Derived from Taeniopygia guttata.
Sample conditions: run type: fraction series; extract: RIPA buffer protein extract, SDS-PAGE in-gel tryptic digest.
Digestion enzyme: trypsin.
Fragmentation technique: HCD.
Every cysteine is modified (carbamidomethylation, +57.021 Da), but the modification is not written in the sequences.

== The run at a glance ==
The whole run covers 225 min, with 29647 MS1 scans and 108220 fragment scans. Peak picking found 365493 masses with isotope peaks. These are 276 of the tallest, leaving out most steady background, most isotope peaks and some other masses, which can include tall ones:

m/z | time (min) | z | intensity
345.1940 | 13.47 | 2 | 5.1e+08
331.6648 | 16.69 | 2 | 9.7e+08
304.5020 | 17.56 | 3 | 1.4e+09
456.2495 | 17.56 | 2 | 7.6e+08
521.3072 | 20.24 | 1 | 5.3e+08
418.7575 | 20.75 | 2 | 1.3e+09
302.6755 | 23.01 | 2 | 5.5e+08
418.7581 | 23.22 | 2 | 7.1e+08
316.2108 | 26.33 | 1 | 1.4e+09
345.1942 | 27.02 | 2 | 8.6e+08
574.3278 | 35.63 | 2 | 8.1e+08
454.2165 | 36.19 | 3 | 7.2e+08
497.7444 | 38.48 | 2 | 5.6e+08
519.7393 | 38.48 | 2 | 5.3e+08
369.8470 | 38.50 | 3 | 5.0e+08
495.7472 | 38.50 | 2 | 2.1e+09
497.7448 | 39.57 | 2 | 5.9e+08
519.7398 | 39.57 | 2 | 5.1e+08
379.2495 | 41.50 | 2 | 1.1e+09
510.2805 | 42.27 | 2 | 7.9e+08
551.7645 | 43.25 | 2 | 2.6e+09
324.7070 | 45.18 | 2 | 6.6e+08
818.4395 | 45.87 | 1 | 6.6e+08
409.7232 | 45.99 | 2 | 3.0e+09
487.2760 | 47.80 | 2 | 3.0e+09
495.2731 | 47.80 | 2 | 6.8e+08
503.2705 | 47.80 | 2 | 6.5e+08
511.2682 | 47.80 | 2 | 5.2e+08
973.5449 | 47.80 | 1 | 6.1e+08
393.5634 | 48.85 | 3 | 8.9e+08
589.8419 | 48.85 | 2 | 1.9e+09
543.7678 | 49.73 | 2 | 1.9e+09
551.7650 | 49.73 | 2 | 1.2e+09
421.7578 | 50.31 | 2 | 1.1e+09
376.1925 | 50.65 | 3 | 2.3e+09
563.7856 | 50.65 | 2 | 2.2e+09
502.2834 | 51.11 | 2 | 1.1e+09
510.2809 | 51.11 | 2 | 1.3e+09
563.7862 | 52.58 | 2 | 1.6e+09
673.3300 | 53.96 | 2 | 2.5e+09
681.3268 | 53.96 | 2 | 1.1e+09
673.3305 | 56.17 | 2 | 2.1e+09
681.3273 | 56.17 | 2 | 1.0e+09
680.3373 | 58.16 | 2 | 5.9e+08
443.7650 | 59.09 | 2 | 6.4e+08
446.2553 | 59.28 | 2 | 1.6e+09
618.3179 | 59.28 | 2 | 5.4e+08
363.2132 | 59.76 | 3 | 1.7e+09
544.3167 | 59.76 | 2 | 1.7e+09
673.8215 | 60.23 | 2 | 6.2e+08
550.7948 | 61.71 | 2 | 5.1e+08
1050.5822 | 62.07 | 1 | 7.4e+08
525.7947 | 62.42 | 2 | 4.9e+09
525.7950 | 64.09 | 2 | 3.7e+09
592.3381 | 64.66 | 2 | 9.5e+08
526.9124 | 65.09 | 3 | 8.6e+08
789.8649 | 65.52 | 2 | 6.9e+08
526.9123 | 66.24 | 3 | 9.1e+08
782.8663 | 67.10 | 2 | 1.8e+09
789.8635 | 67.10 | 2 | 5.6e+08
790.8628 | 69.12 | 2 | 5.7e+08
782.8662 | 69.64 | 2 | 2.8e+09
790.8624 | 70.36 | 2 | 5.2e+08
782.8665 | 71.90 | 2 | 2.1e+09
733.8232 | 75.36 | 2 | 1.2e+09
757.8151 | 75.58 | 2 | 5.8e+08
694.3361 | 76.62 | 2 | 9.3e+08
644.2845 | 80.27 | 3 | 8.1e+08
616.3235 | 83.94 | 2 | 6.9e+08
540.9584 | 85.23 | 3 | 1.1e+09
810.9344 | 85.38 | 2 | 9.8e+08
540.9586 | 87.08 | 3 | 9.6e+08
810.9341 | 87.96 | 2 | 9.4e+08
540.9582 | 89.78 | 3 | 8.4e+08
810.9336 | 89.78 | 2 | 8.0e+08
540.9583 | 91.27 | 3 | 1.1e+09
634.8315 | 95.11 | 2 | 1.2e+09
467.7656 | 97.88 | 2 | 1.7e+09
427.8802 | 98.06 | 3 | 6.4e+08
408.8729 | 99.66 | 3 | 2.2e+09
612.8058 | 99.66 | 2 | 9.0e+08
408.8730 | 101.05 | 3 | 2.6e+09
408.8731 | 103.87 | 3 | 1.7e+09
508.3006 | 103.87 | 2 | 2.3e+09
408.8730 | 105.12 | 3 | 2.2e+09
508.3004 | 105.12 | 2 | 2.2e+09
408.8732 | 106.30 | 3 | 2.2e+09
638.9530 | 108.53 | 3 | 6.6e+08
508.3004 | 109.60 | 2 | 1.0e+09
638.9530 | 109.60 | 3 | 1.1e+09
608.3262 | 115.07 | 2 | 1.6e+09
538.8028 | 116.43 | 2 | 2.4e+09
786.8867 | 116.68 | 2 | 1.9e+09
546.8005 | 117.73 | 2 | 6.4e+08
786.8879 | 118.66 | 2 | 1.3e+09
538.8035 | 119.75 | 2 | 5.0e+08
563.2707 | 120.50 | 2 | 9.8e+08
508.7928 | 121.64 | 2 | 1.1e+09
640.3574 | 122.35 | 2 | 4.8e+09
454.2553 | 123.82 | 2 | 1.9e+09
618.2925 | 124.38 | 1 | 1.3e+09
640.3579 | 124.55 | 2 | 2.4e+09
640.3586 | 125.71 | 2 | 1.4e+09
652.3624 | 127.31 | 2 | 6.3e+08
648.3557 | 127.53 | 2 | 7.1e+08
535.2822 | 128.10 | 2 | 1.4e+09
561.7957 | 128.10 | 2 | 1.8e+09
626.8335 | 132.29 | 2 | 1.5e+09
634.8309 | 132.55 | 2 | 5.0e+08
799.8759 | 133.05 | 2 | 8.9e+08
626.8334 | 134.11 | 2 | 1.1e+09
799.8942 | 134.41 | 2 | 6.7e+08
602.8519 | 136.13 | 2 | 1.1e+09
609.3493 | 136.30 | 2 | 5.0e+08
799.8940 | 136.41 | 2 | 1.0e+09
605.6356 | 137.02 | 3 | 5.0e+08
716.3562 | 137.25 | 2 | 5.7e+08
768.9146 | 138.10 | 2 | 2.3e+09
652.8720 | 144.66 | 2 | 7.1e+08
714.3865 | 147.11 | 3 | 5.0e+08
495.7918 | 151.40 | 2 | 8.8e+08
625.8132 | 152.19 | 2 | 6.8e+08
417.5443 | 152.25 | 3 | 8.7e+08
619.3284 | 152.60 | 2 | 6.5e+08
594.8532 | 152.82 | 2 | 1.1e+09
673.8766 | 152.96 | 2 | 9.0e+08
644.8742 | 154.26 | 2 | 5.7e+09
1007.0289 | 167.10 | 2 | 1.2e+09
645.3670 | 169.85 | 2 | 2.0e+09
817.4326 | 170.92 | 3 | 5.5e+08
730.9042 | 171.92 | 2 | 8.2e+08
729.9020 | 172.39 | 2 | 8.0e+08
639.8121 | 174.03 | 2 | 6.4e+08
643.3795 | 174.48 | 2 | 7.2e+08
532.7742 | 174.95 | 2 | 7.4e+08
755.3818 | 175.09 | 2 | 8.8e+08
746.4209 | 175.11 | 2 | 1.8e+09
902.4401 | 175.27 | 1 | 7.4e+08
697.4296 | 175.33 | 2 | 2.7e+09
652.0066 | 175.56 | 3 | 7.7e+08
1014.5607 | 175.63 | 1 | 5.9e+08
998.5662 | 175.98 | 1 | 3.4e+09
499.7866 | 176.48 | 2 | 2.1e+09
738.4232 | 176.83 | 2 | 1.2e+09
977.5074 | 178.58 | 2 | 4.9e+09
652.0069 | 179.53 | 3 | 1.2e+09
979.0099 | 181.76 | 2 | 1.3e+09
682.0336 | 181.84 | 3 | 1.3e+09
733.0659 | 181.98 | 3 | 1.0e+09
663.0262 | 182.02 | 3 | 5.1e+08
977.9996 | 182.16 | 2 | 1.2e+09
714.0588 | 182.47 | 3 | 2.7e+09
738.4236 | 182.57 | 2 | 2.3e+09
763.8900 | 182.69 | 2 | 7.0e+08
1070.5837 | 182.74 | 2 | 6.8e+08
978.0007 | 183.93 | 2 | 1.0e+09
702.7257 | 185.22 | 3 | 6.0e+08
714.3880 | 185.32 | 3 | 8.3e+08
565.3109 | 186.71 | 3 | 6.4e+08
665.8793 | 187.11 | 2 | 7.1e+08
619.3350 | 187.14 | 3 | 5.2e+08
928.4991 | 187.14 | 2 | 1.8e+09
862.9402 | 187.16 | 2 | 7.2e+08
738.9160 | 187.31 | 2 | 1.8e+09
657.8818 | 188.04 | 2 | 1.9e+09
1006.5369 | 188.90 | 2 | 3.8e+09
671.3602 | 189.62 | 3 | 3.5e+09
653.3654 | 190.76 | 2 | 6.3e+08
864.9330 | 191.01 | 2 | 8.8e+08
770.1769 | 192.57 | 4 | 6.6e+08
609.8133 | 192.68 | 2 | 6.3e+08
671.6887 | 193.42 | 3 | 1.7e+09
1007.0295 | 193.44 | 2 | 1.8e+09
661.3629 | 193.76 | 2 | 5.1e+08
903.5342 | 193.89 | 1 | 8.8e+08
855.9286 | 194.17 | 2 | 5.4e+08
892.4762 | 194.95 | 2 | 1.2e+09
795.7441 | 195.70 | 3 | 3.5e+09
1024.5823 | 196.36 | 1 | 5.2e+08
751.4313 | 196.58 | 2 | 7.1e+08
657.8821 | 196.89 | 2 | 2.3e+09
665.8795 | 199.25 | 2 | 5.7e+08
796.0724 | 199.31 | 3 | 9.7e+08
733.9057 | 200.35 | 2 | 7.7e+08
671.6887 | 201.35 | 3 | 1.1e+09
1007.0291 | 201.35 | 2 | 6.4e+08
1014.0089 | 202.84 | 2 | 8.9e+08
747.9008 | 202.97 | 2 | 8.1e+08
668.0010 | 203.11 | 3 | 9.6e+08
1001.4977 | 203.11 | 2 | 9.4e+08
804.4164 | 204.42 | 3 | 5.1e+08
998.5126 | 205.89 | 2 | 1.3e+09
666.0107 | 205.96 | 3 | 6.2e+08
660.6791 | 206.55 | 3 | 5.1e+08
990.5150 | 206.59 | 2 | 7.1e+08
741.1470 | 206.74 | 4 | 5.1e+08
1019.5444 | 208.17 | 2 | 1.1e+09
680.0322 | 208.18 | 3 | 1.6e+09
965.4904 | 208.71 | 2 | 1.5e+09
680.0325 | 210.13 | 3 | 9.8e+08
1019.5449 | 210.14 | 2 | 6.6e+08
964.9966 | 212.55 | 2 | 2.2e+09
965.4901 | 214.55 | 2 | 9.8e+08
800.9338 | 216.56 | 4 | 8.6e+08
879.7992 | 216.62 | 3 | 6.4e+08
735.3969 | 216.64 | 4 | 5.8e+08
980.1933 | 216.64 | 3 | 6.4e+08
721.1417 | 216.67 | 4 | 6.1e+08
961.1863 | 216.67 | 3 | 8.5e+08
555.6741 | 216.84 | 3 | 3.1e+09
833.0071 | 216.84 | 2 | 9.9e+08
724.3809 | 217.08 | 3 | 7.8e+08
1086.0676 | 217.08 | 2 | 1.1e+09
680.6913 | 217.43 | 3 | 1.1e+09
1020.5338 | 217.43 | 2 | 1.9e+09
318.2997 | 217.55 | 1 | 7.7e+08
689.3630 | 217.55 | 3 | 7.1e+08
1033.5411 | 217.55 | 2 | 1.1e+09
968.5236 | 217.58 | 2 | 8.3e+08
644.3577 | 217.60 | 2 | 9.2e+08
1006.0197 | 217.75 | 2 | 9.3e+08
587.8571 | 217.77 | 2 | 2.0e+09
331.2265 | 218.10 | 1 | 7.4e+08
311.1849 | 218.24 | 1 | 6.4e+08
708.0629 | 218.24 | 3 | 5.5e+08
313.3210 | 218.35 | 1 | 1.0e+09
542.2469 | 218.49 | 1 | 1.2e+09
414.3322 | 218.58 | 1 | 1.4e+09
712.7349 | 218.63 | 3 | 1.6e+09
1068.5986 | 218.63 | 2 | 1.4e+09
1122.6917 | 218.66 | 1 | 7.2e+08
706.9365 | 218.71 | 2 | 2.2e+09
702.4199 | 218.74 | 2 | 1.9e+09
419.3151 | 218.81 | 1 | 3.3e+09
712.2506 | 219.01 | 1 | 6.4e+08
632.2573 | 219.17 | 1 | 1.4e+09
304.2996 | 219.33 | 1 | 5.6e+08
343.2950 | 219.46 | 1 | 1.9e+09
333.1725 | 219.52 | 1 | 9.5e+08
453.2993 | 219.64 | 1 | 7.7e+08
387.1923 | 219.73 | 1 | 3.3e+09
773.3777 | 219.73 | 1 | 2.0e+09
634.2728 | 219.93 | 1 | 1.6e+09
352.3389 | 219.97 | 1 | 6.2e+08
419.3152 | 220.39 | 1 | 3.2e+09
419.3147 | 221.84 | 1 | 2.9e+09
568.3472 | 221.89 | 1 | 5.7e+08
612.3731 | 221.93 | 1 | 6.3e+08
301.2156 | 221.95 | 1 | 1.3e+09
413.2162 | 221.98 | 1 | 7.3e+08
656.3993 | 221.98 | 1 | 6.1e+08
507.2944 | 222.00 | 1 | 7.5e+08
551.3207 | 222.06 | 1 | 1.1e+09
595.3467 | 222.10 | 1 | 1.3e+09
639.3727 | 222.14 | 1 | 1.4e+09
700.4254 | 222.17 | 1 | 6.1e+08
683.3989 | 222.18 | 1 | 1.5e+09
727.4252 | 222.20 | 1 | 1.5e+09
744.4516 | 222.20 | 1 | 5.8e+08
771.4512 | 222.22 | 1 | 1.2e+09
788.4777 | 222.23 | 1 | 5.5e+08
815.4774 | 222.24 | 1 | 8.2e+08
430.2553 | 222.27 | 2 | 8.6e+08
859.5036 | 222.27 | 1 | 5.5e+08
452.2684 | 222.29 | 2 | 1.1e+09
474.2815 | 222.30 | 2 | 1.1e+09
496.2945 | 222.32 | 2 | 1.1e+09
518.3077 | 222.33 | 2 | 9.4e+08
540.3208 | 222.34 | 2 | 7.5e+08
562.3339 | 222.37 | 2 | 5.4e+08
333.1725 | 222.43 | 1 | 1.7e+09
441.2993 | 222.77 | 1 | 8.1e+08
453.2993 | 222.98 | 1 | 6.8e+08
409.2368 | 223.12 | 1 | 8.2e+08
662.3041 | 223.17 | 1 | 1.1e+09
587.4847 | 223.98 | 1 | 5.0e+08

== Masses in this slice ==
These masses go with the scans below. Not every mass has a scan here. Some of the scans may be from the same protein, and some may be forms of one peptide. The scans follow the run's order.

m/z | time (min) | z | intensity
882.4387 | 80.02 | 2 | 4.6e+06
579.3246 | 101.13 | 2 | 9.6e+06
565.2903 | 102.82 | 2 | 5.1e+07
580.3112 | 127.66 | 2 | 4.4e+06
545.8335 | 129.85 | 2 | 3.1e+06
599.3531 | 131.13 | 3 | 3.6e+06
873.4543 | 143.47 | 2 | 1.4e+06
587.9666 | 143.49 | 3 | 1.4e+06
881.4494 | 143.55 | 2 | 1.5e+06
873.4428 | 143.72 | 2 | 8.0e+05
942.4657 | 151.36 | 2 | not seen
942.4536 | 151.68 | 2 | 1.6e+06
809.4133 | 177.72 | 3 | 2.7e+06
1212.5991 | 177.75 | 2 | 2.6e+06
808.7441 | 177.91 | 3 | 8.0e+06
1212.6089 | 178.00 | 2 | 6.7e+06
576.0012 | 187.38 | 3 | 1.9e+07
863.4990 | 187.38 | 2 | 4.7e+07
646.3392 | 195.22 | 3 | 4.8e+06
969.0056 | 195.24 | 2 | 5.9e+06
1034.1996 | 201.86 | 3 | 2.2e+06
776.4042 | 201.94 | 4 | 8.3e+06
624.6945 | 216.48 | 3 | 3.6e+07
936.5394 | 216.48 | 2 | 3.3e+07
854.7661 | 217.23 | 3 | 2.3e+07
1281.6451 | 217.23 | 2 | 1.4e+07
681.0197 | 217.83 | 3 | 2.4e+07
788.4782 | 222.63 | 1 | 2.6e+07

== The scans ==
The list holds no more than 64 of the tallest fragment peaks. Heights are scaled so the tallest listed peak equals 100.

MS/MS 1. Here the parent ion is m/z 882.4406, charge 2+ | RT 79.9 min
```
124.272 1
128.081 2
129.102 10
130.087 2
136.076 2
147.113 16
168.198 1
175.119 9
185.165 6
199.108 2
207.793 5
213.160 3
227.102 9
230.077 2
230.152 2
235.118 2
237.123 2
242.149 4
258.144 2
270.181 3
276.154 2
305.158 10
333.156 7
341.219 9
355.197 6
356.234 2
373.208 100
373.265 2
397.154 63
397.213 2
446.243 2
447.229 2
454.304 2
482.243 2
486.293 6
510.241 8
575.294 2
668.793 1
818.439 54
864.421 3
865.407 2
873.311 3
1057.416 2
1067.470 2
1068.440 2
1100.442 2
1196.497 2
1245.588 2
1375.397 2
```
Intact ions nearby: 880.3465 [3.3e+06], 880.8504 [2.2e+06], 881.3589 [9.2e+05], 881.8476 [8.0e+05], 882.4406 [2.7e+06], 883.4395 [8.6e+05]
Top hit: VIGALLQ[+0.9840]TM[+15.9949]EDQGSQR at M+1 0.35; else VIGALLQTM[+15.9949]EDQ[+0.9840]GSQR at M+1 0.20; else VIGALLQTM[+15.9949]EDQGSQR at M+2 0.10
The extra dalton could be deamidation or an isotope peak.
Source protein: Importin-5 (IPO5, A0A674GMR7), if the peptide is right
Marked peaks under the best match: y1+ +R (175.119), y4+ +GSQ (447.229), y5+ +Q (575.294), y10+ (1196.497), b2+ +VI (213.160), b3+ +G (270.181), b4+ +A (341.219), b5+ +L (454.304), a2+ (185.165)

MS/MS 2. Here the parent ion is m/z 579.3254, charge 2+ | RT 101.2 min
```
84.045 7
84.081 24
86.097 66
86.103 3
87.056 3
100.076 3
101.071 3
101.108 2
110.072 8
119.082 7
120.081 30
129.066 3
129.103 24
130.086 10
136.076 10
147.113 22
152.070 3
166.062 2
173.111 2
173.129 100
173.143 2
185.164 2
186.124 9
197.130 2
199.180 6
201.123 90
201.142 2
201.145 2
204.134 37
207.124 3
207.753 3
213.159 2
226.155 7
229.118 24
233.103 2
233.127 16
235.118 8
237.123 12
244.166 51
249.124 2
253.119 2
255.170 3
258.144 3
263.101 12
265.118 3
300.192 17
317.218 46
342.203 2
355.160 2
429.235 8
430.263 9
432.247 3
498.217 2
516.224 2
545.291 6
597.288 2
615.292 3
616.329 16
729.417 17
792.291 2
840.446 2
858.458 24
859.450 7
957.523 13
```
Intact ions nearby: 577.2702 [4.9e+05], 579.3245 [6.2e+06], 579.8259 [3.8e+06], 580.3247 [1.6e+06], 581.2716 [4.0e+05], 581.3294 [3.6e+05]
Top hit: SLVEIADSVPK 0.99
Source protein: Importin-5 (IPO5, A0A674GMR7)
Marked peaks: y1+ +K (147.113), y2+ +P (244.166), y4+ +SV (430.263), y5+ +D (545.291), y6+ +A (616.329), y7+ +I (729.417), y8+ +E (858.458), y9+ +V (957.523), b2+ +SL (201.123), b3+ +V (300.192), b4+ +E (429.235), y1-H2O+ (129.103), y1-NH3+ (130.086), y2-H2O+ (226.155), y8-H2O+ (840.446), a2+ (173.129), internal-LV-CO (185.164), internal-VP (197.130), internal-LV (213.159), internal-VE (229.118), internal-LVE (342.203), immonium E-H2O (84.045), immonium K-NH3 (84.081), immonium L/I (86.097), immonium K (101.108)

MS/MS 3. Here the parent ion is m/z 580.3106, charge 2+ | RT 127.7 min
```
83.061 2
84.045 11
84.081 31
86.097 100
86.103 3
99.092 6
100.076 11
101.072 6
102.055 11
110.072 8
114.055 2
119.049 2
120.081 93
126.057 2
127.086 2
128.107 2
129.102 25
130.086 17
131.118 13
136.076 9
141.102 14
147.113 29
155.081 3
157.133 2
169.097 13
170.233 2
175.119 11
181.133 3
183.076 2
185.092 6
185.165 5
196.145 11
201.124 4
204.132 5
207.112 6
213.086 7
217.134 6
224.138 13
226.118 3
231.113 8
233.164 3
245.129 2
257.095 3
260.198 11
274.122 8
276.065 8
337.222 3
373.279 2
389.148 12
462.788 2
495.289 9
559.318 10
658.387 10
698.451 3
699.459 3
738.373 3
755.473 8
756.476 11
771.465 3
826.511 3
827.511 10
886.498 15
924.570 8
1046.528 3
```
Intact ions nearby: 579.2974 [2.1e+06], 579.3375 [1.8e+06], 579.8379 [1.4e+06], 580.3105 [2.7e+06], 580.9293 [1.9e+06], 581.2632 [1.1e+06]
Top hit: ICDIVAELAR 0.99
Source protein: Importin-5 (IPO5, A0A674GMR7)
Marked peaks: y1+ +R (175.119), y5+ (559.318), y6+ +V (658.387), y7+ +I (771.465), y8+ +D (886.498), y9+ +C (1046.528), b2+ +IC (274.122), b3+ +D (389.148), immonium E-H2O (84.045), immonium L/I (86.097), immonium E (102.055)

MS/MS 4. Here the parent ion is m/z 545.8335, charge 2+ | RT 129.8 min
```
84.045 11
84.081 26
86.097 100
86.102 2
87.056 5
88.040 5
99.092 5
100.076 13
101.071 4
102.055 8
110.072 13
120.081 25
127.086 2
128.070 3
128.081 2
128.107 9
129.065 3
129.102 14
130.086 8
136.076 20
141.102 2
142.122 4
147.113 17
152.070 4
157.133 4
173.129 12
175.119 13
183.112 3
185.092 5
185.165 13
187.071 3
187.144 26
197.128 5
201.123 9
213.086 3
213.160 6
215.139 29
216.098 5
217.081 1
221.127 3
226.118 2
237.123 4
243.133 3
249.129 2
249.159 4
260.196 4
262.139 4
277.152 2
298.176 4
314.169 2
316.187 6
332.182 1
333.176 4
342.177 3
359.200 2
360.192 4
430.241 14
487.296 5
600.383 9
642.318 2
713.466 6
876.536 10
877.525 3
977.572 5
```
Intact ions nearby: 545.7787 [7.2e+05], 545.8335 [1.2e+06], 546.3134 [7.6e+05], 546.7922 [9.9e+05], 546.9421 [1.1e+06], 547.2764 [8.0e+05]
Top hit: ITYLLQAIR 0.99
Source protein: Importin-5 (IPO5, A0A674GMR7)
Marked peaks: y1+ +R (175.119), y4+ +QAI (487.296), y5+ +L (600.383), y6+ +L (713.466), y7+ +Y (876.536), y8+ +T (977.572), b2+ +IT (215.139), b2-H2O+ (197.128), b3-H2O+ (360.192), a2+ (187.144), internal-YL-CO (249.159), internal-YL (277.152), immonium Q-NH3 (84.045), immonium L/I (86.097), immonium Q (101.071), immonium Y (136.076)

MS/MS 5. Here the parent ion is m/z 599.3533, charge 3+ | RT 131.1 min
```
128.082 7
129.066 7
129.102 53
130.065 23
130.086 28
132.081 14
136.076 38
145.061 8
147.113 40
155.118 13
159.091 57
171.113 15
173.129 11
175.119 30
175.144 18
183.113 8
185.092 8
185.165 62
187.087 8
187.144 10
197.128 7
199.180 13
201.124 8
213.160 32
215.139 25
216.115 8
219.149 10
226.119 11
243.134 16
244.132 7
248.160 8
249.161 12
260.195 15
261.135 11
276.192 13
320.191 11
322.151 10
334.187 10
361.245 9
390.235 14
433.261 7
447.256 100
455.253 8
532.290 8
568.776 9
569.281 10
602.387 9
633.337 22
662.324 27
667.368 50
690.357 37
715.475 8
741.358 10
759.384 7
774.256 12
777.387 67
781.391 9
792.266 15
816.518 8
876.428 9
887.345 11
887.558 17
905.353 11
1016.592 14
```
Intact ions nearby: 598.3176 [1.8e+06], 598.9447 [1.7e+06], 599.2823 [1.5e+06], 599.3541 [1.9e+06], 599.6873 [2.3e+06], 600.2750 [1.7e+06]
Top hit: YLRPHLEATLQLTLK 0.99
Source protein: Importin-5 (IPO5, A0A674GMR7)
Marked peaks: y1+ +K (147.113), y2+ +L (260.195), y3+ +T (361.245), y5+ +QL (602.387), y6+ +L (715.475), y7+ +T (816.518), y8+ +A (887.558), y9+ +E (1016.592), b3+ +YLR (433.261), b5+ +PH (667.368), b5++ (334.187), b7++ +LE (455.253), y1-H2O+ (129.102), y1-NH3+ (130.086), b9-H2O++ (532.290), a2+ (249.161), immonium Y (136.076)

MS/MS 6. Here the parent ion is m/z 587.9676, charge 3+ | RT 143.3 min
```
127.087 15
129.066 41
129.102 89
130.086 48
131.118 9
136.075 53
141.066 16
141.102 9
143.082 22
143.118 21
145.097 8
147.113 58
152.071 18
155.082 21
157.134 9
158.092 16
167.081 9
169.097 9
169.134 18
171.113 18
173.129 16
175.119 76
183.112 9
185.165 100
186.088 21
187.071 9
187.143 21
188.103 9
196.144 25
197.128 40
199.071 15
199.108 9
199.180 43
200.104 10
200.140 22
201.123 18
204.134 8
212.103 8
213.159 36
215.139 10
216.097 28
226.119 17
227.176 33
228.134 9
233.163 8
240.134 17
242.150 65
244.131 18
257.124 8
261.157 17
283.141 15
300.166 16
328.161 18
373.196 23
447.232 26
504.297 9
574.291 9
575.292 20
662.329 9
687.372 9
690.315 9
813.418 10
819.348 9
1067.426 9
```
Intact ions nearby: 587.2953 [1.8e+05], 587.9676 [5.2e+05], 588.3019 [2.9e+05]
Top hit: VIGALLQTM[+15.9949]EDQGSQR 0.90
Source protein: Importin-5 (IPO5, A0A674GMR7)
Marked peaks: y1+ +R (175.119), y4+ +GSQ (447.232), y5+ +Q (575.292), y6+ +D (690.315), y7+ +E (819.348), y9+ +TM[+15.9949] (1067.426), b2+ +VI (213.159), y1-NH3+ (158.092), a2+ (185.165), internal-IGA (242.150)

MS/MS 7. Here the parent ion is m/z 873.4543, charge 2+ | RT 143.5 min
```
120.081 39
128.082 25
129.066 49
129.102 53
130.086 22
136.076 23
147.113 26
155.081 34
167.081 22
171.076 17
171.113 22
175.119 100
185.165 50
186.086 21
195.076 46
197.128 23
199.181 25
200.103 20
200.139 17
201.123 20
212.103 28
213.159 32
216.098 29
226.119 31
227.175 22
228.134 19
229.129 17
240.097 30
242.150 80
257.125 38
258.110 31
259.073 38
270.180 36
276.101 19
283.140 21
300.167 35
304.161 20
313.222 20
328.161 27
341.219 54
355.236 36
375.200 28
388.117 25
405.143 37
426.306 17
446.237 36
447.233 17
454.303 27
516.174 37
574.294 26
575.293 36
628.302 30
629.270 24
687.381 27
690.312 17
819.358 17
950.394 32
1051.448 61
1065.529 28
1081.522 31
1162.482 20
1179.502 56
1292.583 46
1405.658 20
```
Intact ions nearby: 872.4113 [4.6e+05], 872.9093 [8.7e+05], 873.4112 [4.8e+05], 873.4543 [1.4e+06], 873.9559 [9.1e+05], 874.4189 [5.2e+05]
Compared with scan 6, this peptide measures about 15.99 Da lighter. Shared peaks include that scan's b2+, y1+, y4+, y5+, y6+ and y7+. Moved by the same mass: that scan's y9+ to 1051.448.
Top hit: VIGALLQTMEDQGSQR 0.90
Source protein: Importin-5 (IPO5, A0A674GMR7)
Marked peaks: y1+ +R (175.119), y4+ +GSQ (447.233), y5+ +Q (575.293), y6+ +D (690.312), y7+ +E (819.358), y8+ +M (950.394), y9+ +T (1051.448), y10+ +Q (1179.502), y11+ +L (1292.583), y12+ +L (1405.658), b2+ +VI (213.159), b3+ +G (270.180), b4+ +A (341.219), b5+ +L (454.303), y10-NH3+ (1162.482), a2+ (185.165), a4+ (313.222), a5+ (426.306), internal-IGA (242.150), internal-LLQ (355.236)

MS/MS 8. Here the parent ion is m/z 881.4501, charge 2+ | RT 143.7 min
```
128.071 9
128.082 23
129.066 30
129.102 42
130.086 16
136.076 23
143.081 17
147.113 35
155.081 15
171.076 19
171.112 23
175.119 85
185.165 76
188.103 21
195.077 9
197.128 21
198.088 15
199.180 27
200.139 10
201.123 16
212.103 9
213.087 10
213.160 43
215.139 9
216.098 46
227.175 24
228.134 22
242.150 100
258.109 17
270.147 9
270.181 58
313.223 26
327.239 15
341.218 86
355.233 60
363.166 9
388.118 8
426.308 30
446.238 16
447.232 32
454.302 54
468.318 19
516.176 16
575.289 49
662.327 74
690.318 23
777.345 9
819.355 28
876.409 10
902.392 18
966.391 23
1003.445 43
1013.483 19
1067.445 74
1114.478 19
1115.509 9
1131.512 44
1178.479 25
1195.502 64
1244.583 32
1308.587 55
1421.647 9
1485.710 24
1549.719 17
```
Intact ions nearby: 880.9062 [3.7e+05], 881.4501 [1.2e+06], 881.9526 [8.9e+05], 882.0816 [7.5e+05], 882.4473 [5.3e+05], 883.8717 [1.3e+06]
The same neutral mass as scan 6, in a different charge state and at about the same time. Recurring here: that scan's b2+, y1+, y4+, y5+, y6+, y7+ and y9+.
Top hit: VIGALLQTM[+15.9949]EDQGSQR 0.90
Source protein: Importin-5 (IPO5, A0A674GMR7)
Marked peaks: y1+ +R (175.119), y4+ +GSQ (447.232), y5+ +Q (575.289), y6+ +D (690.318), y7+ +E (819.355), y8+ +M[+15.9949] (966.391), y9+ +T (1067.445), y10+ +Q (1195.502), y11+ +L (1308.587), y14+ +GAL (1549.719), b2+ +VI (213.160), b3+ +G (270.181), b4+ +A (341.218), b5+ +L (454.302), y8-CH4SO+ (902.392), y9-CH4SO+ (1003.445), y10-NH3+ (1178.479), y11-CH4SO+ (1244.583), a2+ (185.165), a4+ (313.223), a5+ (426.308), internal-GA (129.066), internal-IG (171.112), internal-SQ-CO (188.103), internal-SQ-H2O (198.088), internal-LL-CO (199.180), internal-SQ (216.098), internal-LL (227.175), internal-LQ (242.150), internal-LLQ (355.233)

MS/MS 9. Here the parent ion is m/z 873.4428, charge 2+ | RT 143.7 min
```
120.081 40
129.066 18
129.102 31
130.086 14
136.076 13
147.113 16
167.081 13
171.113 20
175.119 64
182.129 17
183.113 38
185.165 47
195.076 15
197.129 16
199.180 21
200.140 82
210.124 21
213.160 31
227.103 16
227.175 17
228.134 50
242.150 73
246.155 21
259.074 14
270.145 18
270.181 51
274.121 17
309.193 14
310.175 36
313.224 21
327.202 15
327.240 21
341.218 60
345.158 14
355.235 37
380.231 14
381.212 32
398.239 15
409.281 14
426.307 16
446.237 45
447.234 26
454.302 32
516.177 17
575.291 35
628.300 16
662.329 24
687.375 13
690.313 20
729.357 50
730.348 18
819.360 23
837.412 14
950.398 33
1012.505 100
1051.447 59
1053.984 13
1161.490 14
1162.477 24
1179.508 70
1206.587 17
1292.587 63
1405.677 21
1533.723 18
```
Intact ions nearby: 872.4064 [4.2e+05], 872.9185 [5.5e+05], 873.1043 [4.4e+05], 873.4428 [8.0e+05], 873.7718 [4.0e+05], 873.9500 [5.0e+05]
Same precursor as scan 7 and at about the same time. Shared peaks include scan 7's y5+, y6+, y7+, y8+, y9+, y10+, y11+ and y12+.
Top hit: VIGALLQTMEDQGSQR 0.99
Source protein: Importin-5 (IPO5, A0A674GMR7)
Marked peaks: y1+ +R (175.119), y4+ +GSQ (447.234), y5+ +Q (575.291), y6+ +D (690.313), y7+ +E (819.360), y8+ +M (950.398), y9+ +T (1051.447), y10+ +Q (1179.508), y11+ +L (1292.587), y12+ +L (1405.677), y14+ +GA (1533.723), b2+ +VI (213.160), b3+ +G (270.181), b4+ +A (341.218), b5+ +L (454.302), y10-H2O+ (1161.490), y10-NH3+ (1162.477), y13-NH3++ (730.348), a2+ (185.165), a4+ (313.224), a5+ (426.307), internal-IGA (242.150), internal-LLQ (355.235)

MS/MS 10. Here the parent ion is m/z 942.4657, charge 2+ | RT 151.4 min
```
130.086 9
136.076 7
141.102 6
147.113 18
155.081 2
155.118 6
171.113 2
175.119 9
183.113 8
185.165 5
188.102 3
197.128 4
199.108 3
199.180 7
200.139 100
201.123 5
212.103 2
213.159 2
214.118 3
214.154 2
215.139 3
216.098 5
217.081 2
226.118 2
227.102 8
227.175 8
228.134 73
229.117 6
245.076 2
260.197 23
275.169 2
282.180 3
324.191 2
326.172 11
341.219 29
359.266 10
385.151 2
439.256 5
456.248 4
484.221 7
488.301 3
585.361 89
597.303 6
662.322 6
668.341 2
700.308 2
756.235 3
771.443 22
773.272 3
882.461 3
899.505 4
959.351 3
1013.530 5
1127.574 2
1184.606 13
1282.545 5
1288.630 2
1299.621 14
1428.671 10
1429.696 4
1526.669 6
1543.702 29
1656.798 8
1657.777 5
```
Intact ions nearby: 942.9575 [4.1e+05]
Top hit: NLIDEDGNNQWPEVLK 0.99
Source protein: Importin-5 (IPO5, A0A674GMR7)
Marked peaks: y1+ +K (147.113), y2+ +L (260.197), y3+ +V (359.266), y4+ +E (488.301), y5+ +P (585.361), y6+ +W (771.443), y7+ +Q (899.505), y8+ +N (1013.530), y9+ +N (1127.574), y10+ +G (1184.606), y11+ +D (1299.621), y12+ +E (1428.671), y13+ +D (1543.702), y14+ +I (1656.798), b2+ +NL (228.134), b3+ +I (341.219), b4+ +D (456.248), b6+ +ED (700.308), y1-NH3+ (130.086), y7-NH3+ (882.461), y13-NH3+ (1526.669), b3-NH3+ (324.191), b11-NH3+ (1282.545), a2+ (200.139), internal-VL-CO (185.165), internal-PE-CO (199.108), internal-LI-CO (199.180), internal-ID-CO (201.123), internal-VL (213.159), internal-DE-CO (217.081), internal-PE (227.102), internal-LI (227.175), internal-ID (229.117), internal-DE (245.076), internal-PEV (326.172), internal-PEVL (439.256)

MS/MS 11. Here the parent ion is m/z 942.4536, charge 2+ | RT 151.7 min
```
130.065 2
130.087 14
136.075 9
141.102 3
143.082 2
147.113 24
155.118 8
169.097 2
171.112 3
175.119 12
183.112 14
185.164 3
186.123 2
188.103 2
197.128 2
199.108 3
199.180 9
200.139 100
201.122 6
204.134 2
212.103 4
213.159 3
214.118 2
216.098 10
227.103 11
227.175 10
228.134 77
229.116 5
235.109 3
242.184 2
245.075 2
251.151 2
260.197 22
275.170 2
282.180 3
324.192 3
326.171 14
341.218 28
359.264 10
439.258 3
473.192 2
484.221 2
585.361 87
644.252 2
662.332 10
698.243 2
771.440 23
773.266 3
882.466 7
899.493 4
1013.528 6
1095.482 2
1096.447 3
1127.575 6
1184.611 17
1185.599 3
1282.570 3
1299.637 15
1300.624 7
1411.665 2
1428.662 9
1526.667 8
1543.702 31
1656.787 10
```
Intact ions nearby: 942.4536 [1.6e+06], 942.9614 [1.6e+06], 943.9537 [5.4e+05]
Same precursor as scan 10 and at about the same time. Shared peaks include scan 10's y5+, y6+, y7+, y9+, y10+, y11+, y13+ and y14+.
Top hit: NLIDEDGNNQWPEVLK 0.90
Source protein: Importin-5 (IPO5, A0A674GMR7)
Marked peaks: y1+ +K (147.113), y2+ +L (260.197), y3+ +V (359.264), y5+ +PE (585.361), y6+ +W (771.440), y7+ +Q (899.493), y9+ +NN (1127.575), y10+ +G (1184.611), y11+ +D (1299.637), y13+ +DE (1543.702), y14+ +I (1656.787), b2+ +NL (228.134), b3+ +I (341.218), y1-NH3+ (130.087), y2-H2O+ (242.184), y7-NH3+ (882.466), y13-NH3+ (1526.667), b3-NH3+ (324.192), b10-NH3+ (1096.447), a2+ (200.139), internal-VL-CO (185.164), internal-PE-CO (199.108), internal-LI-CO (199.180), internal-ID-CO (201.122), internal-VL (213.159), internal-PE (227.103), internal-LI (227.175), internal-ID (229.116), internal-DE (245.075), internal-PEV (326.171), internal-PEVL (439.258)

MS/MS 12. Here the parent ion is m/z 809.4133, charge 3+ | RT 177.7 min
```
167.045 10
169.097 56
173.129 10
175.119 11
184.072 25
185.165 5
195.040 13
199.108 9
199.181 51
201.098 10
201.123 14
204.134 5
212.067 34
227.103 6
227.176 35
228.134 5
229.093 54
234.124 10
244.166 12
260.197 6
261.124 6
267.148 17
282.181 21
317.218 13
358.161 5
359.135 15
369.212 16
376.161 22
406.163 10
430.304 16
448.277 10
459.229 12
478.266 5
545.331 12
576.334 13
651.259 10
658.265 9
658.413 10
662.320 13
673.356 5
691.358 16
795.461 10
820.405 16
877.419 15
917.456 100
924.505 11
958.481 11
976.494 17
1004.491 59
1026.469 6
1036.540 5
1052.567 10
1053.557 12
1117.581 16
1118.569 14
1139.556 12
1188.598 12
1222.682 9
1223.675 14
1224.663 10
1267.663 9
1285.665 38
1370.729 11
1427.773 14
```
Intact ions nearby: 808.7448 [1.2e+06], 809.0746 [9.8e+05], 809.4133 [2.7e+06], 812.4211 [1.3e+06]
Top hit: LLSSAFEEVYPALSPEDQTSIK at M+2 0.99
Source protein: Importin-5 (IPO5, A0A674GMR7)
Marked peaks: y2+ +IK (260.197), y4+ +TS (448.277), y5+ +Q (576.334), y6+ +D (691.358), y7+ +E (820.405), y8+ +P (917.456), y8++ (459.229), y9+ +S (1004.491), y10+ +L (1117.581), y11+ +A (1188.598), y12+ +P (1285.665), b2+ +LL (227.176), b8+ (877.419), b9+ +V (976.494), b10+ +Y (1139.556), y6-H2O+ (673.356), y12-H2O+ (1267.663), b9-H2O+ (958.481), a2+ (199.181), internal-PA (169.097), internal-LS-CO (173.129), internal-PE-CO (199.108), internal-LS (201.123), internal-PE (227.103), internal-YP (261.124), internal-PAL (282.181), internal-EEV (358.161), internal-PALS (369.212), internal-FEE (406.163), internal-PEDQTS (658.265)

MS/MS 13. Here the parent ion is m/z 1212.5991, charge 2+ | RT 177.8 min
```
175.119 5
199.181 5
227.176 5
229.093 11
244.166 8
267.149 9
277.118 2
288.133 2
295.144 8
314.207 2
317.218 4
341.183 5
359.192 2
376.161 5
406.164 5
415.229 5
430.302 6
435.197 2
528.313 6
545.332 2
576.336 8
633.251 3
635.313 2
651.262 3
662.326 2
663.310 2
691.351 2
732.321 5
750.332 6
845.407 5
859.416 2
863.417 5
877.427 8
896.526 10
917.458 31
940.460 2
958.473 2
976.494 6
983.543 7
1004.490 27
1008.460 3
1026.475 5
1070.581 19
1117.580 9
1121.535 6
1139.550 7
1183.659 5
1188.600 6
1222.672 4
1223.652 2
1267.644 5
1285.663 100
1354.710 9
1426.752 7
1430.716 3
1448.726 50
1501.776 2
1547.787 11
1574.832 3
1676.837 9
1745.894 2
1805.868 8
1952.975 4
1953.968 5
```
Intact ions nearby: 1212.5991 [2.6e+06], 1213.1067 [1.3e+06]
Top hit: LLSSAFEEVYPALSPEDQTSIK 0.90
Source protein: Importin-5 (IPO5, A0A674GMR7)
Marked peaks: y5+ (576.336), y6+ +D (691.351), y8+ +PE (917.458), y9+ +S (1004.490), y10+ +L (1117.580), y11+ +A (1188.600), y12+ +P (1285.663), y13+ +Y (1448.726), y14+ +V (1547.787), y15+ +E (1676.837), y16+ +E (1805.868), y17+ +F (1952.975), b2+ +LL (227.176), b3+ +S (314.207), b8+ (877.427), b9+ +V (976.494), b10+ +Y (1139.550), y12-H2O+ (1267.644), y13-H2O+ (1430.716), b8-H2O+ (859.416), b9-H2O+ (958.473), b10-H2O+ (1121.535), a2+ (199.181), internal-FE (277.118), internal-LSSA (359.192), y17+ iso1 (1953.968)

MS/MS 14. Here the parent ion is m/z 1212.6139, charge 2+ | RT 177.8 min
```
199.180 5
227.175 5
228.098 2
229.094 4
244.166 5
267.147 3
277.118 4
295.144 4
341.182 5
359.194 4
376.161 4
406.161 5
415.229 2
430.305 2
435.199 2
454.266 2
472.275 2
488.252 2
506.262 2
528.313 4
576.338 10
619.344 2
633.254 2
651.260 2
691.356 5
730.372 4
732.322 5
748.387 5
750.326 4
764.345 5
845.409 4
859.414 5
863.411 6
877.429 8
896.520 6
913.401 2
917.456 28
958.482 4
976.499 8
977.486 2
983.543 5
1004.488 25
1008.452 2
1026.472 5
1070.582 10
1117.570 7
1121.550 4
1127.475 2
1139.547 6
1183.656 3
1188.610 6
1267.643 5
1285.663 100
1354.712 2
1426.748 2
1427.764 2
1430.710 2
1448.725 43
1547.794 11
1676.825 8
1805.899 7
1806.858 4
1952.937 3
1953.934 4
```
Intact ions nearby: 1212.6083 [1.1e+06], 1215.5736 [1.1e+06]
Same precursor as scan 13 and at about the same time. Shared peaks include scan 13's y9+, y10+, y11+, y12+, y13+, y14+, y15+ and y17+.
Top hit: LLSSAFEEVYPALSPEDQTSIK 0.99
Source protein: Importin-5 (IPO5, A0A674GMR7)
Marked peaks: y5+ (576.338), y6+ +D (691.356), y8+ +PE (917.456), y9+ +S (1004.488), y10+ +L (1117.570), y11+ +A (1188.610), y12+ +P (1285.663), y13+ +Y (1448.725), y14+ +V (1547.794), y15+ +E (1676.825), y17+ +FE (1952.937), b2+ +LL (227.175), b5+ +SSA (472.275), b6+ +F (619.344), b7+ +E (748.387), b8+ +E (877.429), b9+ +V (976.499), y12-H2O+ (1267.643), y13-H2O+ (1430.710), b5-H2O+ (454.266), b7-H2O+ (730.372), b8-H2O+ (859.414), b9-H2O+ (958.482), b10-H2O+ (1121.550), a2+ (199.180), internal-FE (277.118), internal-LSSA (359.194), internal-FEE (406.161), y17+ iso1 (1953.934)

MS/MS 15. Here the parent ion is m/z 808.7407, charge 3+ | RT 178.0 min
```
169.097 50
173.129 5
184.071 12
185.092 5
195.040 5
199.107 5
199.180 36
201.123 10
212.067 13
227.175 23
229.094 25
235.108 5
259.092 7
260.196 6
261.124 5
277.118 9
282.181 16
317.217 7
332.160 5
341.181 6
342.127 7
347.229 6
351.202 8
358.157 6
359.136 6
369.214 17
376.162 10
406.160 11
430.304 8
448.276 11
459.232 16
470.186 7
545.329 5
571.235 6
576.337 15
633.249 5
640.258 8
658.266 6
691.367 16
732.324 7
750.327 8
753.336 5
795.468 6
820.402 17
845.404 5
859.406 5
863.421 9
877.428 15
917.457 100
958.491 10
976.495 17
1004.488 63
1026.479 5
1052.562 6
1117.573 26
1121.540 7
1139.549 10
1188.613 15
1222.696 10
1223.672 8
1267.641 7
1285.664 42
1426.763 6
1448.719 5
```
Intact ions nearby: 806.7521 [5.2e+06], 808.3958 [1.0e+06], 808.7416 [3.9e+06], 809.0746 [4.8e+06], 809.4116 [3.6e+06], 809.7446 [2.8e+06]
The same neutral mass as scan 14, at another charge and at about the same time. Shared peaks include that scan's y5+, y6+, y8+, y9+, y10+, y11+, y12+ and y13+.
Top hit: LLSSAFEEVYPALSPEDQTSIK 0.99
Source protein: Importin-5 (IPO5, A0A674GMR7)
Marked peaks: y2+ +IK (260.196), y3+ +S (347.229), y4+ +T (448.276), y5+ +Q (576.337), y6+ +D (691.367), y7+ +E (820.402), y8+ +P (917.457), y8++ (459.232), y9+ +S (1004.488), y10+ +L (1117.573), y11+ +A (1188.613), y12+ +P (1285.664), y13+ +Y (1448.719), b2+ +LL (227.175), b8+ (877.428), b9+ +V (976.495), b10+ +Y (1139.549), y12-H2O+ (1267.641), b9-H2O+ (958.491), b10-H2O+ (1121.540), a2+ (199.180), internal-PA (169.097), internal-LS-CO (173.129), internal-SP (185.092), internal-LS (201.123), internal-EE (259.092), internal-YP (261.124), internal-FE (277.118), internal-PAL (282.181), internal-YPA (332.160), internal-PED (342.127), internal-PALS (369.214), internal-FEE (406.160), internal-PEDQ (470.186), internal-PEDQT (571.235), internal-PEDQTS (658.266)

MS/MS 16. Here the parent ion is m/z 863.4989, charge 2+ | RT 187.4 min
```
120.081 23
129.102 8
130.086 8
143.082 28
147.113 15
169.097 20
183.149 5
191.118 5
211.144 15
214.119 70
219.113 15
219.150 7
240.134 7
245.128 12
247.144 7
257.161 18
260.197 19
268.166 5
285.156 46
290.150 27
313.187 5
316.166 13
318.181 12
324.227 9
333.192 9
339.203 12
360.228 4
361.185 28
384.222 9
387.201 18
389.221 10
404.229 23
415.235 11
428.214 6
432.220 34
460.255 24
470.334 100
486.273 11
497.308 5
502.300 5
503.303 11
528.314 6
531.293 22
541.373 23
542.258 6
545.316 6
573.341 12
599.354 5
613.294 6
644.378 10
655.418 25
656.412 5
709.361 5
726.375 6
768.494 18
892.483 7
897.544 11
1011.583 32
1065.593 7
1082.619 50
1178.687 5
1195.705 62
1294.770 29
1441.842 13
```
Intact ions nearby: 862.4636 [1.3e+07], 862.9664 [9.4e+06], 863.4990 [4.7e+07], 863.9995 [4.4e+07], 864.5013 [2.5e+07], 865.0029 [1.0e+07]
Top hit: AAAAFVLANELNAPLLK 0.99
Source protein: Importin-5 (IPO5, A0A674GMR7)
Marked peaks: y1+ +K (147.113), y2+ +L (260.197), y4+ +PL (470.334), y5+ +A (541.373), y6+ +N (655.418), y7+ +L (768.494), y8+ +E (897.544), y9+ +N (1011.583), y10+ +A (1082.619), y11+ +L (1195.705), y12+ +V (1294.770), y13+ +F (1441.842), b2+ +AA (143.082), b3+ +A (214.119), b4+ +A (285.156), b5+ +F (432.220), b6+ +V (531.293), b7+ +L (644.378), y1-H2O+ (129.102), y1-NH3+ (130.086), y10-NH3+ (1065.593), y11-NH3+ (1178.687), a4+ (257.161), a5+ (404.229), internal-AP (169.097), internal-PL-CO (183.149), internal-AF-CO (191.118), internal-PL (211.144), internal-AF (219.113), internal-FV-CO (219.150), internal-FV (247.144), internal-AAF (290.150), internal-AFV (318.181), internal-PLL (324.227), internal-FVL (360.228), internal-AAAF (361.185), internal-AAFV (389.221), internal-LANE (428.214), immonium F (120.081)

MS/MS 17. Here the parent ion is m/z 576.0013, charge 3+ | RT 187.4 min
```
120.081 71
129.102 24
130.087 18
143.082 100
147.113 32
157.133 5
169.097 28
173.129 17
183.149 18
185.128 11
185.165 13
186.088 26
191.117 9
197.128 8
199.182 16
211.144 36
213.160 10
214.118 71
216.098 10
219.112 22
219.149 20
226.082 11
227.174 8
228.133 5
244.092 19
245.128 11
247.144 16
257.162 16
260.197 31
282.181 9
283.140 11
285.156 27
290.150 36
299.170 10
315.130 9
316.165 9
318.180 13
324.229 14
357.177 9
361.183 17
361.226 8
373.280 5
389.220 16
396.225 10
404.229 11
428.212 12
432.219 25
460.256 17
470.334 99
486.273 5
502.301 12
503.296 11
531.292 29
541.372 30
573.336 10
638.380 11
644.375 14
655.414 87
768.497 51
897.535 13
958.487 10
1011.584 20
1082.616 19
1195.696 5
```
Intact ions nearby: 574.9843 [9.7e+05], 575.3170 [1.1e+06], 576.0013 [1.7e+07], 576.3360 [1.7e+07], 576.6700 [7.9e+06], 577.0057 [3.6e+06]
Same neutral mass as scan 16, in a different charge state and at about the same time. The peaks in common include that scan's y4+, y5+, y6+, y7+, y8+, y9+, y10+ and y11+.
Top hit: AAAAFVLANELNAPLLK 0.99
Source protein: Importin-5 (IPO5, A0A674GMR7)
Marked peaks: y1+ +K (147.113), y2+ +L (260.197), y3+ +L (373.280), y4+ +P (470.334), y5+ +A (541.372), y6+ +N (655.414), y7+ +L (768.497), y8+ +E (897.535), y9+ +N (1011.584), y10+ +A (1082.616), y11+ +L (1195.696), b2+ +AA (143.082), b3+ +A (214.118), b4+ +A (285.156), b5+ +F (432.219), b6+ +V (531.292), b7+ +L (644.375), y1-H2O+ (129.102), y1-NH3+ (130.087), y6-NH3+ (638.380), a4+ (257.162), a5+ (404.229), a6+ (503.296), internal-LA-CO (157.133), internal-AP (169.097), internal-PL-CO (183.149), internal-LA (185.128), internal-VL-CO (185.165), internal-AN (186.088), internal-AF-CO (191.117), internal-LL-CO (199.182), internal-PL (211.144), internal-VL (213.160), internal-NE-CO (216.098), internal-AF (219.112), internal-FV-CO (219.149), internal-NE-H2O (226.082), internal-LL (227.174), internal-LN (228.133), internal-NE (244.092), internal-FV (247.144), internal-APL (282.181), internal-NAP (283.140), internal-AAF (290.150), internal-LAN (299.170), internal-ANE (315.130), internal-AFV (318.180), internal-PLL (324.229), internal-NEL (357.177), internal-AAFV (389.220), internal-LNAP (396.225), internal-LANE (428.212), immonium F (120.081)

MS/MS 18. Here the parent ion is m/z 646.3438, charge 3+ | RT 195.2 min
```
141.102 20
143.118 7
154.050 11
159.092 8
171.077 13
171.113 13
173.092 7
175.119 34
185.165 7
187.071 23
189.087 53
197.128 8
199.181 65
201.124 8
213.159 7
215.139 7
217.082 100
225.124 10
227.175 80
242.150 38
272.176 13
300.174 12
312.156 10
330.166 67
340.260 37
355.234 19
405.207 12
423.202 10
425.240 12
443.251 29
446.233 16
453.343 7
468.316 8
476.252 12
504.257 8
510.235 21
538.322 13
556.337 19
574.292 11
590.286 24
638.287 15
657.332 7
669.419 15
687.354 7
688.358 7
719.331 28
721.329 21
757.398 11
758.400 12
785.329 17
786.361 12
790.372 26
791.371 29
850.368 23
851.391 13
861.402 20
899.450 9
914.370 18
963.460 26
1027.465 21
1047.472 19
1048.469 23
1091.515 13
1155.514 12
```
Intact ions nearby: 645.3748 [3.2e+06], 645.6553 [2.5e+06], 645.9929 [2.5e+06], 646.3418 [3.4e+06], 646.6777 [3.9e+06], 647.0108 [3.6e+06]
Top hit: SELLLLIQLEM[+15.9949]QSTM[+15.9949]R 0.99
Source protein: Importin-5 (IPO5, A0A674GMR7)
Marked peaks: y1+ +R (175.119), y3+ +TM[+15.9949] (423.202), y4+ +S (510.235), y5+ +Q (638.287), y6+ +M[+15.9949] (785.329), y7+ +E (914.370), y8+ +L (1027.465), y9+ +Q (1155.514), b2+ +SE (217.082), b3+ +L (330.166), b4+ +L (443.251), b5+ +L (556.337), b6+ +L (669.419), y4-CH4SO+ (446.233), y5-CH4SO+ (574.292), y6-CH4SO+ (721.329), y7-CH4SO+ (850.368), y8-CH4SO+ (963.460), y9-CH4SO+ (1091.515), b3-H2O+ (312.156), b4-H2O+ (425.240), b5-H2O+ (538.322), a2+ (189.087), internal-LLL (340.260), internal-LIQ (355.234), internal-LLLL (453.343), internal-LLIQ (468.316)

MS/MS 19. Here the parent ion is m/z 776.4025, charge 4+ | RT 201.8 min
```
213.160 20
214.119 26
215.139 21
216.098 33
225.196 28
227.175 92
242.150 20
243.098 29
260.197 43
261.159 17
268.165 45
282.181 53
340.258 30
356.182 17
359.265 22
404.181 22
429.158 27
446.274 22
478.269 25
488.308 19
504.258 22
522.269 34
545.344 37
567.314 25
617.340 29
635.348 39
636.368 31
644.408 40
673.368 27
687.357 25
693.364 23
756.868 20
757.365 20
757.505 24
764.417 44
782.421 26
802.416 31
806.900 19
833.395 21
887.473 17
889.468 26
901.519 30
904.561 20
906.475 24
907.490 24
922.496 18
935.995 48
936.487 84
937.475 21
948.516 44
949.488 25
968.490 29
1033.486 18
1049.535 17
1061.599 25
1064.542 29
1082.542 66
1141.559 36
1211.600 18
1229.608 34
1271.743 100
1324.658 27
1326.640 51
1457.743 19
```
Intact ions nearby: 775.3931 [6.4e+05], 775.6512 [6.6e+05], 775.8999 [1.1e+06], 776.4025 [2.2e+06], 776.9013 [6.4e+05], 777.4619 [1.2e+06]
Top hit: EAALHIFWNFPGIFGNQQQHYLEVIK at M+3 0.85
Source protein: Importin-5 (IPO5, A0A674GMR7)
Marked peaks: y2+ +IK (260.197), y3+ +V (359.265), y4+ +E (488.308), y7+ +HYL (901.519), y13++ (802.416), y15++ +GI (887.473), y16++ +P (935.995), b5+ (522.269), b6+ +I (635.348), b7+ +F (782.421), b8+ +W (968.490), b9+ +N (1082.542), b10+ +F (1229.608), b5-H2O+ (504.258), b6-H2O+ (617.340), b7-H2O+ (764.417), b9-H2O+ (1064.542), b10-H2O+ (1211.600), internal-PGI (268.165)

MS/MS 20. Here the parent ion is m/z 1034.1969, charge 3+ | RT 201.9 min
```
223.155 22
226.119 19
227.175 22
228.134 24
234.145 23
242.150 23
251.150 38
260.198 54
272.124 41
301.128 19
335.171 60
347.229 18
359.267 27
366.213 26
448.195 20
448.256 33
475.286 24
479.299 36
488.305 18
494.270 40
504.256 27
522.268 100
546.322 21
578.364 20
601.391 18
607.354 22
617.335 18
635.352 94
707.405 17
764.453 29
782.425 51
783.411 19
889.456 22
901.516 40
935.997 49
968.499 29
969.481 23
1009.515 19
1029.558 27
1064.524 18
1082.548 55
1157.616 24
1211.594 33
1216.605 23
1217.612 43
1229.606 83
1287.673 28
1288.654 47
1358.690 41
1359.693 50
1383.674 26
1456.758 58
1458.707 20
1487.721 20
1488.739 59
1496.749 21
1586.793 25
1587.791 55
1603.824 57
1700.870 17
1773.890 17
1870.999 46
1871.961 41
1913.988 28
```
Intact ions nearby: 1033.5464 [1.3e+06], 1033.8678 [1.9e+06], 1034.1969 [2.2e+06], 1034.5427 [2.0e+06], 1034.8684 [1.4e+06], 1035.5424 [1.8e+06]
Top hit: EAALHIFWNFPGIFGNQQQHYLEVIK at M+1 0.99
Source protein: Importin-5 (IPO5, A0A674GMR7)
Marked peaks: y2+ +IK (260.198), y3+ +V (359.267), y4+ +E (488.305), y5+ +L (601.391), y6+ +Y (764.453), y7+ +H (901.516), y8+ +Q (1029.558), y9+ +Q (1157.616), y12+ +GNQ (1456.758), y13+ +F (1603.824), y16+ +PGI (1870.999), y16++ (935.997), y17++ +F (1009.515), b3+ +EAA (272.124), b5+ +LH (522.268), b6+ +I (635.352), b7+ +F (782.425), b8+ +W (968.499), b9+ +N (1082.548), b10+ +F (1229.606), b12+ +PG (1383.674), b13+ +I (1496.749), b15+ +FG (1700.870), y13-NH3+ (1586.793), b5-H2O+ (504.256), b6-H2O+ (617.335), b9-H2O+ (1064.524), b10-H2O+ (1211.594), a5+ (494.270), a6+ (607.354), internal-LH-CO (223.155), internal-LH (251.150), internal-WN (301.128), internal-FWN (448.195), y13-NH3+ iso1 (1587.791)

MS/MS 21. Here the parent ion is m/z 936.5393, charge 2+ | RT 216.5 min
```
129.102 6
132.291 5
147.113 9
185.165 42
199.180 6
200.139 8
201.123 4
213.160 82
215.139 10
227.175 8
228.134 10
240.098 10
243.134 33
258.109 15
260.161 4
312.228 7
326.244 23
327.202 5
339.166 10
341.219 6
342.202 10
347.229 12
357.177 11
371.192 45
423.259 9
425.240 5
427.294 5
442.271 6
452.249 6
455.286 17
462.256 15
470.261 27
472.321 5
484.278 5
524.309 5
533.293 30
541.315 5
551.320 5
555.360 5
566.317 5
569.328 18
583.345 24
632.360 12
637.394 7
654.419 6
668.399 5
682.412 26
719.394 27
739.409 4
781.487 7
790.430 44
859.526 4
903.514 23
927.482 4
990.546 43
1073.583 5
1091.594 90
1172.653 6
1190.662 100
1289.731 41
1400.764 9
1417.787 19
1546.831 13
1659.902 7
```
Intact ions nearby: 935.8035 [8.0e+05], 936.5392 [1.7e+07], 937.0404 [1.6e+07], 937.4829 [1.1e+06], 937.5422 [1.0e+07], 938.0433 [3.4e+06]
Top hit: LVLEQVVTSIASVADTVK 0.99
Source protein: Importin-5 (IPO5, A0A674GMR7)
Marked peaks: y1+ +K (147.113), y3+ +TV (347.229), y4+ +D (462.256), y5+ +A (533.293), y6+ +V (632.360), y7+ +S (719.394), y8+ +A (790.430), y9+ +I (903.514), y10+ +S (990.546), y11+ +T (1091.594), y12+ +V (1190.662), y13+ +V (1289.731), y14+ +Q (1417.787), y15+ +E (1546.831), y16+ +L (1659.902), b2+ +LV (213.160), b3+ +L (326.244), b4+ +E (455.286), b5+ +Q (583.345), b6+ +V (682.412), b7+ +V (781.487), y1-H2O+ (129.102), y11-H2O+ (1073.583), y12-H2O+ (1172.653), y14-NH3+ (1400.764), b5-NH3+ (566.317), a2+ (185.165), a4+ (427.294), a6+ (654.419), internal-QV-CO (200.139), internal-VT (201.123), internal-LE-CO (215.139), internal-QV (228.134), internal-EQ-H2O (240.098), internal-LE (243.134), internal-EQ (258.109), internal-QVV (327.202), internal-EQV-H2O (339.166), internal-VLE (342.202), internal-EQV (357.177), internal-LEQ (371.192), internal-VLEQ (470.261)

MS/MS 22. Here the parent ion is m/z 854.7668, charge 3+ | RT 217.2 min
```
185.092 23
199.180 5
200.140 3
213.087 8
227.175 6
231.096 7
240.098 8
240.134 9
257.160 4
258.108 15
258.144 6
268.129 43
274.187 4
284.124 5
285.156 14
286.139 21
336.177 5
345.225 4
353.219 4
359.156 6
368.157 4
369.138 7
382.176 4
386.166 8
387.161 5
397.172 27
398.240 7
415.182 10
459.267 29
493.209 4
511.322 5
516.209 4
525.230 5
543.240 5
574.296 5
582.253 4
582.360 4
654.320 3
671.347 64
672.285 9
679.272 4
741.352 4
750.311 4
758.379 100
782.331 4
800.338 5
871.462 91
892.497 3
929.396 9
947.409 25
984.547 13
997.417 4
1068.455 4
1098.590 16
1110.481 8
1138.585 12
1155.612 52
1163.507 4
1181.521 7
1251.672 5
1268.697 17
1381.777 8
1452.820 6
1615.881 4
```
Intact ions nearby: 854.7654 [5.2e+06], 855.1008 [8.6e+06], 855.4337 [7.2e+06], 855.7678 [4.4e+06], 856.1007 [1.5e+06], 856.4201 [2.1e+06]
Top hit: [+42.0106]-AATEQEQFYALLGNLLSPDNAVR 0.99
Source protein: Importin-5 (IPO5, A0A674GMR7)
Marked peaks: y2+ +VR (274.187), y3+ +A (345.225), y4+ +N (459.267), y5+ +D (574.296), y6+ +P (671.347), y6++ (336.177), y7+ +S (758.379), y8+ +L (871.462), y9+ +L (984.547), y10+ +N (1098.590), y11+ +G (1155.612), y12+ +L (1268.697), y13+ +L (1381.777), y14+ +A (1452.820), y15+ +Y (1615.881), b2+ +[+42.0106]-AA (185.092), b3+ +T (286.139), b4+ +E (415.182), b5+ +Q (543.240), b6+ +E (672.285), b7+ +Q (800.338), b8+ +F (947.409), b9+ +Y (1110.481), b10+ +A (1181.521), y2-NH3+ (257.160), y6-NH3+ (654.320), y7-NH3+ (741.352), y11-NH3+ (1138.585), y12-NH3+ (1251.672), b3-H2O+ (268.129), b4-H2O+ (397.172), b5-H2O+ (525.230), b7-H2O+ (782.331), b8-H2O+ (929.396), b10-H2O+ (1163.507), a3+ (258.144), internal-LL-CO (199.180), internal-PD (213.087), internal-LL (227.175), internal-TE (231.096), internal-EQ-H2O (240.098), internal-EQ (258.108), internal-LGN (285.156), internal-TEQ (359.156), internal-QEQ-H2O (368.157), internal-FYA (382.176), internal-QEQ (386.166), internal-LLGN (398.240)

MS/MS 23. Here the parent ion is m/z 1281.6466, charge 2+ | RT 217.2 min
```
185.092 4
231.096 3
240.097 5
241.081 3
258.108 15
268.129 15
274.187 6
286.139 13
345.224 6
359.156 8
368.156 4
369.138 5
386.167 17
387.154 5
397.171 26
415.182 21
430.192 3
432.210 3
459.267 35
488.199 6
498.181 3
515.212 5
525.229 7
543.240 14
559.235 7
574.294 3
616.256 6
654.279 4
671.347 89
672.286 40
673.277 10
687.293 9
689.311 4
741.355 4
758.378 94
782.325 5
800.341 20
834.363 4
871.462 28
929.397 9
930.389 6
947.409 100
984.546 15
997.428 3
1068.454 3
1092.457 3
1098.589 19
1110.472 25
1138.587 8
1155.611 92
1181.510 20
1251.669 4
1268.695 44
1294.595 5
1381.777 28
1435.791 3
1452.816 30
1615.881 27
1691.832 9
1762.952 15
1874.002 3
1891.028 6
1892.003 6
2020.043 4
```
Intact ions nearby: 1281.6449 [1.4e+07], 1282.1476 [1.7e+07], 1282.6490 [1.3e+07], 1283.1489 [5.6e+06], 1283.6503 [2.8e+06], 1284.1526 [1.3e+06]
The same neutral mass as scan 22, at another charge and at about the same time. The peaks in common include scan 22's y8+, y9+, y10+, y11+, y12+, y13+, y14+ and y15+.
Top hit: [+42.0106]-AATEQEQFYALLGNLLSPDNAVR 0.99
Source protein: Importin-5 (IPO5, A0A674GMR7)
Marked peaks: y2+ +VR (274.187), y3+ +A (345.224), y4+ +N (459.267), y5+ +D (574.294), y6+ +P (671.347), y7+ +S (758.378), y8+ +L (871.462), y9+ +L (984.546), y10+ +N (1098.589), y11+ +G (1155.611), y12+ +L (1268.695), y13+ +L (1381.777), y14+ +A (1452.816), y15+ +Y (1615.881), y16+ +F (1762.952), y18+ +EQ (2020.043), b2+ +[+42.0106]-AA (185.092), b3+ +T (286.139), b4+ +E (415.182), b5+ +Q (543.240), b6+ +E (672.286), b7+ +Q (800.341), b8+ +F (947.409), b9+ +Y (1110.472), b10+ +A (1181.510), b11+ +L (1294.595), b15+ (1691.832), y7-NH3+ (741.355), y11-NH3+ (1138.587), y12-NH3+ (1251.669), y14-NH3+ (1435.791), b3-H2O+ (268.129), b4-H2O+ (397.171), b5-H2O+ (525.229), b6-H2O+ (654.279), b7-H2O+ (782.325), b8-H2O+ (929.397), b8-NH3+ (930.389), b9-H2O+ (1092.457), internal-TE (231.096), internal-EQ-H2O (240.097), internal-EQ (258.108), internal-TEQ (359.156), internal-QEQ-H2O (368.156), internal-EQE-H2O (369.138), internal-QEQ (386.167), internal-EQE (387.154), internal-ATEQ (430.192), internal-TEQE (488.199), internal-EQEQ (515.212)

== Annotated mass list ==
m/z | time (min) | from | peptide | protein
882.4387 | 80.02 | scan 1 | VIGALLQ[+0.9840]TM[+15.9949]EDQGSQR at M+1 (only a guess) | IPO5, if the peptide is right
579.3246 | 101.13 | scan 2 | SLVEIADSVPK | IPO5
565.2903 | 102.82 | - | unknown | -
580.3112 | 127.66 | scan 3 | ICDIVAELAR | IPO5
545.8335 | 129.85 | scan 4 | ITYLLQAIR | IPO5
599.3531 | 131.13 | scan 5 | YLRPHLEATLQLTLK | IPO5
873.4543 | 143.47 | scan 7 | VIGALLQTMEDQGSQR | IPO5
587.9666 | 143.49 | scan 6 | VIGALLQTM[+15.9949]EDQGSQR | IPO5
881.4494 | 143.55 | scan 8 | VIGALLQTM[+15.9949]EDQGSQR | IPO5
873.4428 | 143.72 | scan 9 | VIGALLQTMEDQGSQR | IPO5
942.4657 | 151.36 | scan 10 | NLIDEDGNNQWPEVLK | IPO5
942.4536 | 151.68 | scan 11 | NLIDEDGNNQWPEVLK | IPO5
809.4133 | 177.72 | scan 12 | LLSSAFEEVYPALSPEDQTSIK at M+2 | IPO5
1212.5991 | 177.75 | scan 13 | LLSSAFEEVYPALSPEDQTSIK | IPO5
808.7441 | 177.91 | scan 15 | LLSSAFEEVYPALSPEDQTSIK | IPO5
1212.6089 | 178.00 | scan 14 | LLSSAFEEVYPALSPEDQTSIK | IPO5
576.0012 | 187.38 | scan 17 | AAAAFVLANELNAPLLK | IPO5
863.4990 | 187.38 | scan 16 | AAAAFVLANELNAPLLK | IPO5
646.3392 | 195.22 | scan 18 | SELLLLIQLEM[+15.9949]QSTM[+15.9949]R | IPO5
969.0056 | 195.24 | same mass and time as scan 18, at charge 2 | SELLLLIQLEM[+15.9949]QSTM[+15.9949]R | IPO5
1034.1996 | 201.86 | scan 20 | EAALHIFWNFPGIFGNQQQHYLEVIK at M+1 | IPO5
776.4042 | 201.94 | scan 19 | EAALHIFWNFPGIFGNQQQHYLEVIK at M+3 | IPO5
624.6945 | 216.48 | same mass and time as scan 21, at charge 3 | LVLEQVVTSIASVADTVK | IPO5
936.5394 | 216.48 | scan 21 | LVLEQVVTSIASVADTVK | IPO5
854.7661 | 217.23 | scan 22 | [+42.0106]-AATEQEQFYALLGNLLSPDNAVR | IPO5
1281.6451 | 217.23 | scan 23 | [+42.0106]-AATEQEQFYALLGNLLSPDNAVR | IPO5
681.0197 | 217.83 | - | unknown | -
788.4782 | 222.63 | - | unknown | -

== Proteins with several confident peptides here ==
- Scans 2, 3, 4, 5, 6, 7, 8, 9, 10, 11, 12, 13, 14, 15, 16, 17, 18, 19, 20, 21, 22 and 23: 12 peptides of Importin-5 (IPO5, A0A674GMR7). These scans cover residues 2-24, 40-48, 67-104, 107-132, 147-172, 194-210, 237-262, 440-455 and 505-522 of its 1095 residues. Scan 1 may belong here too.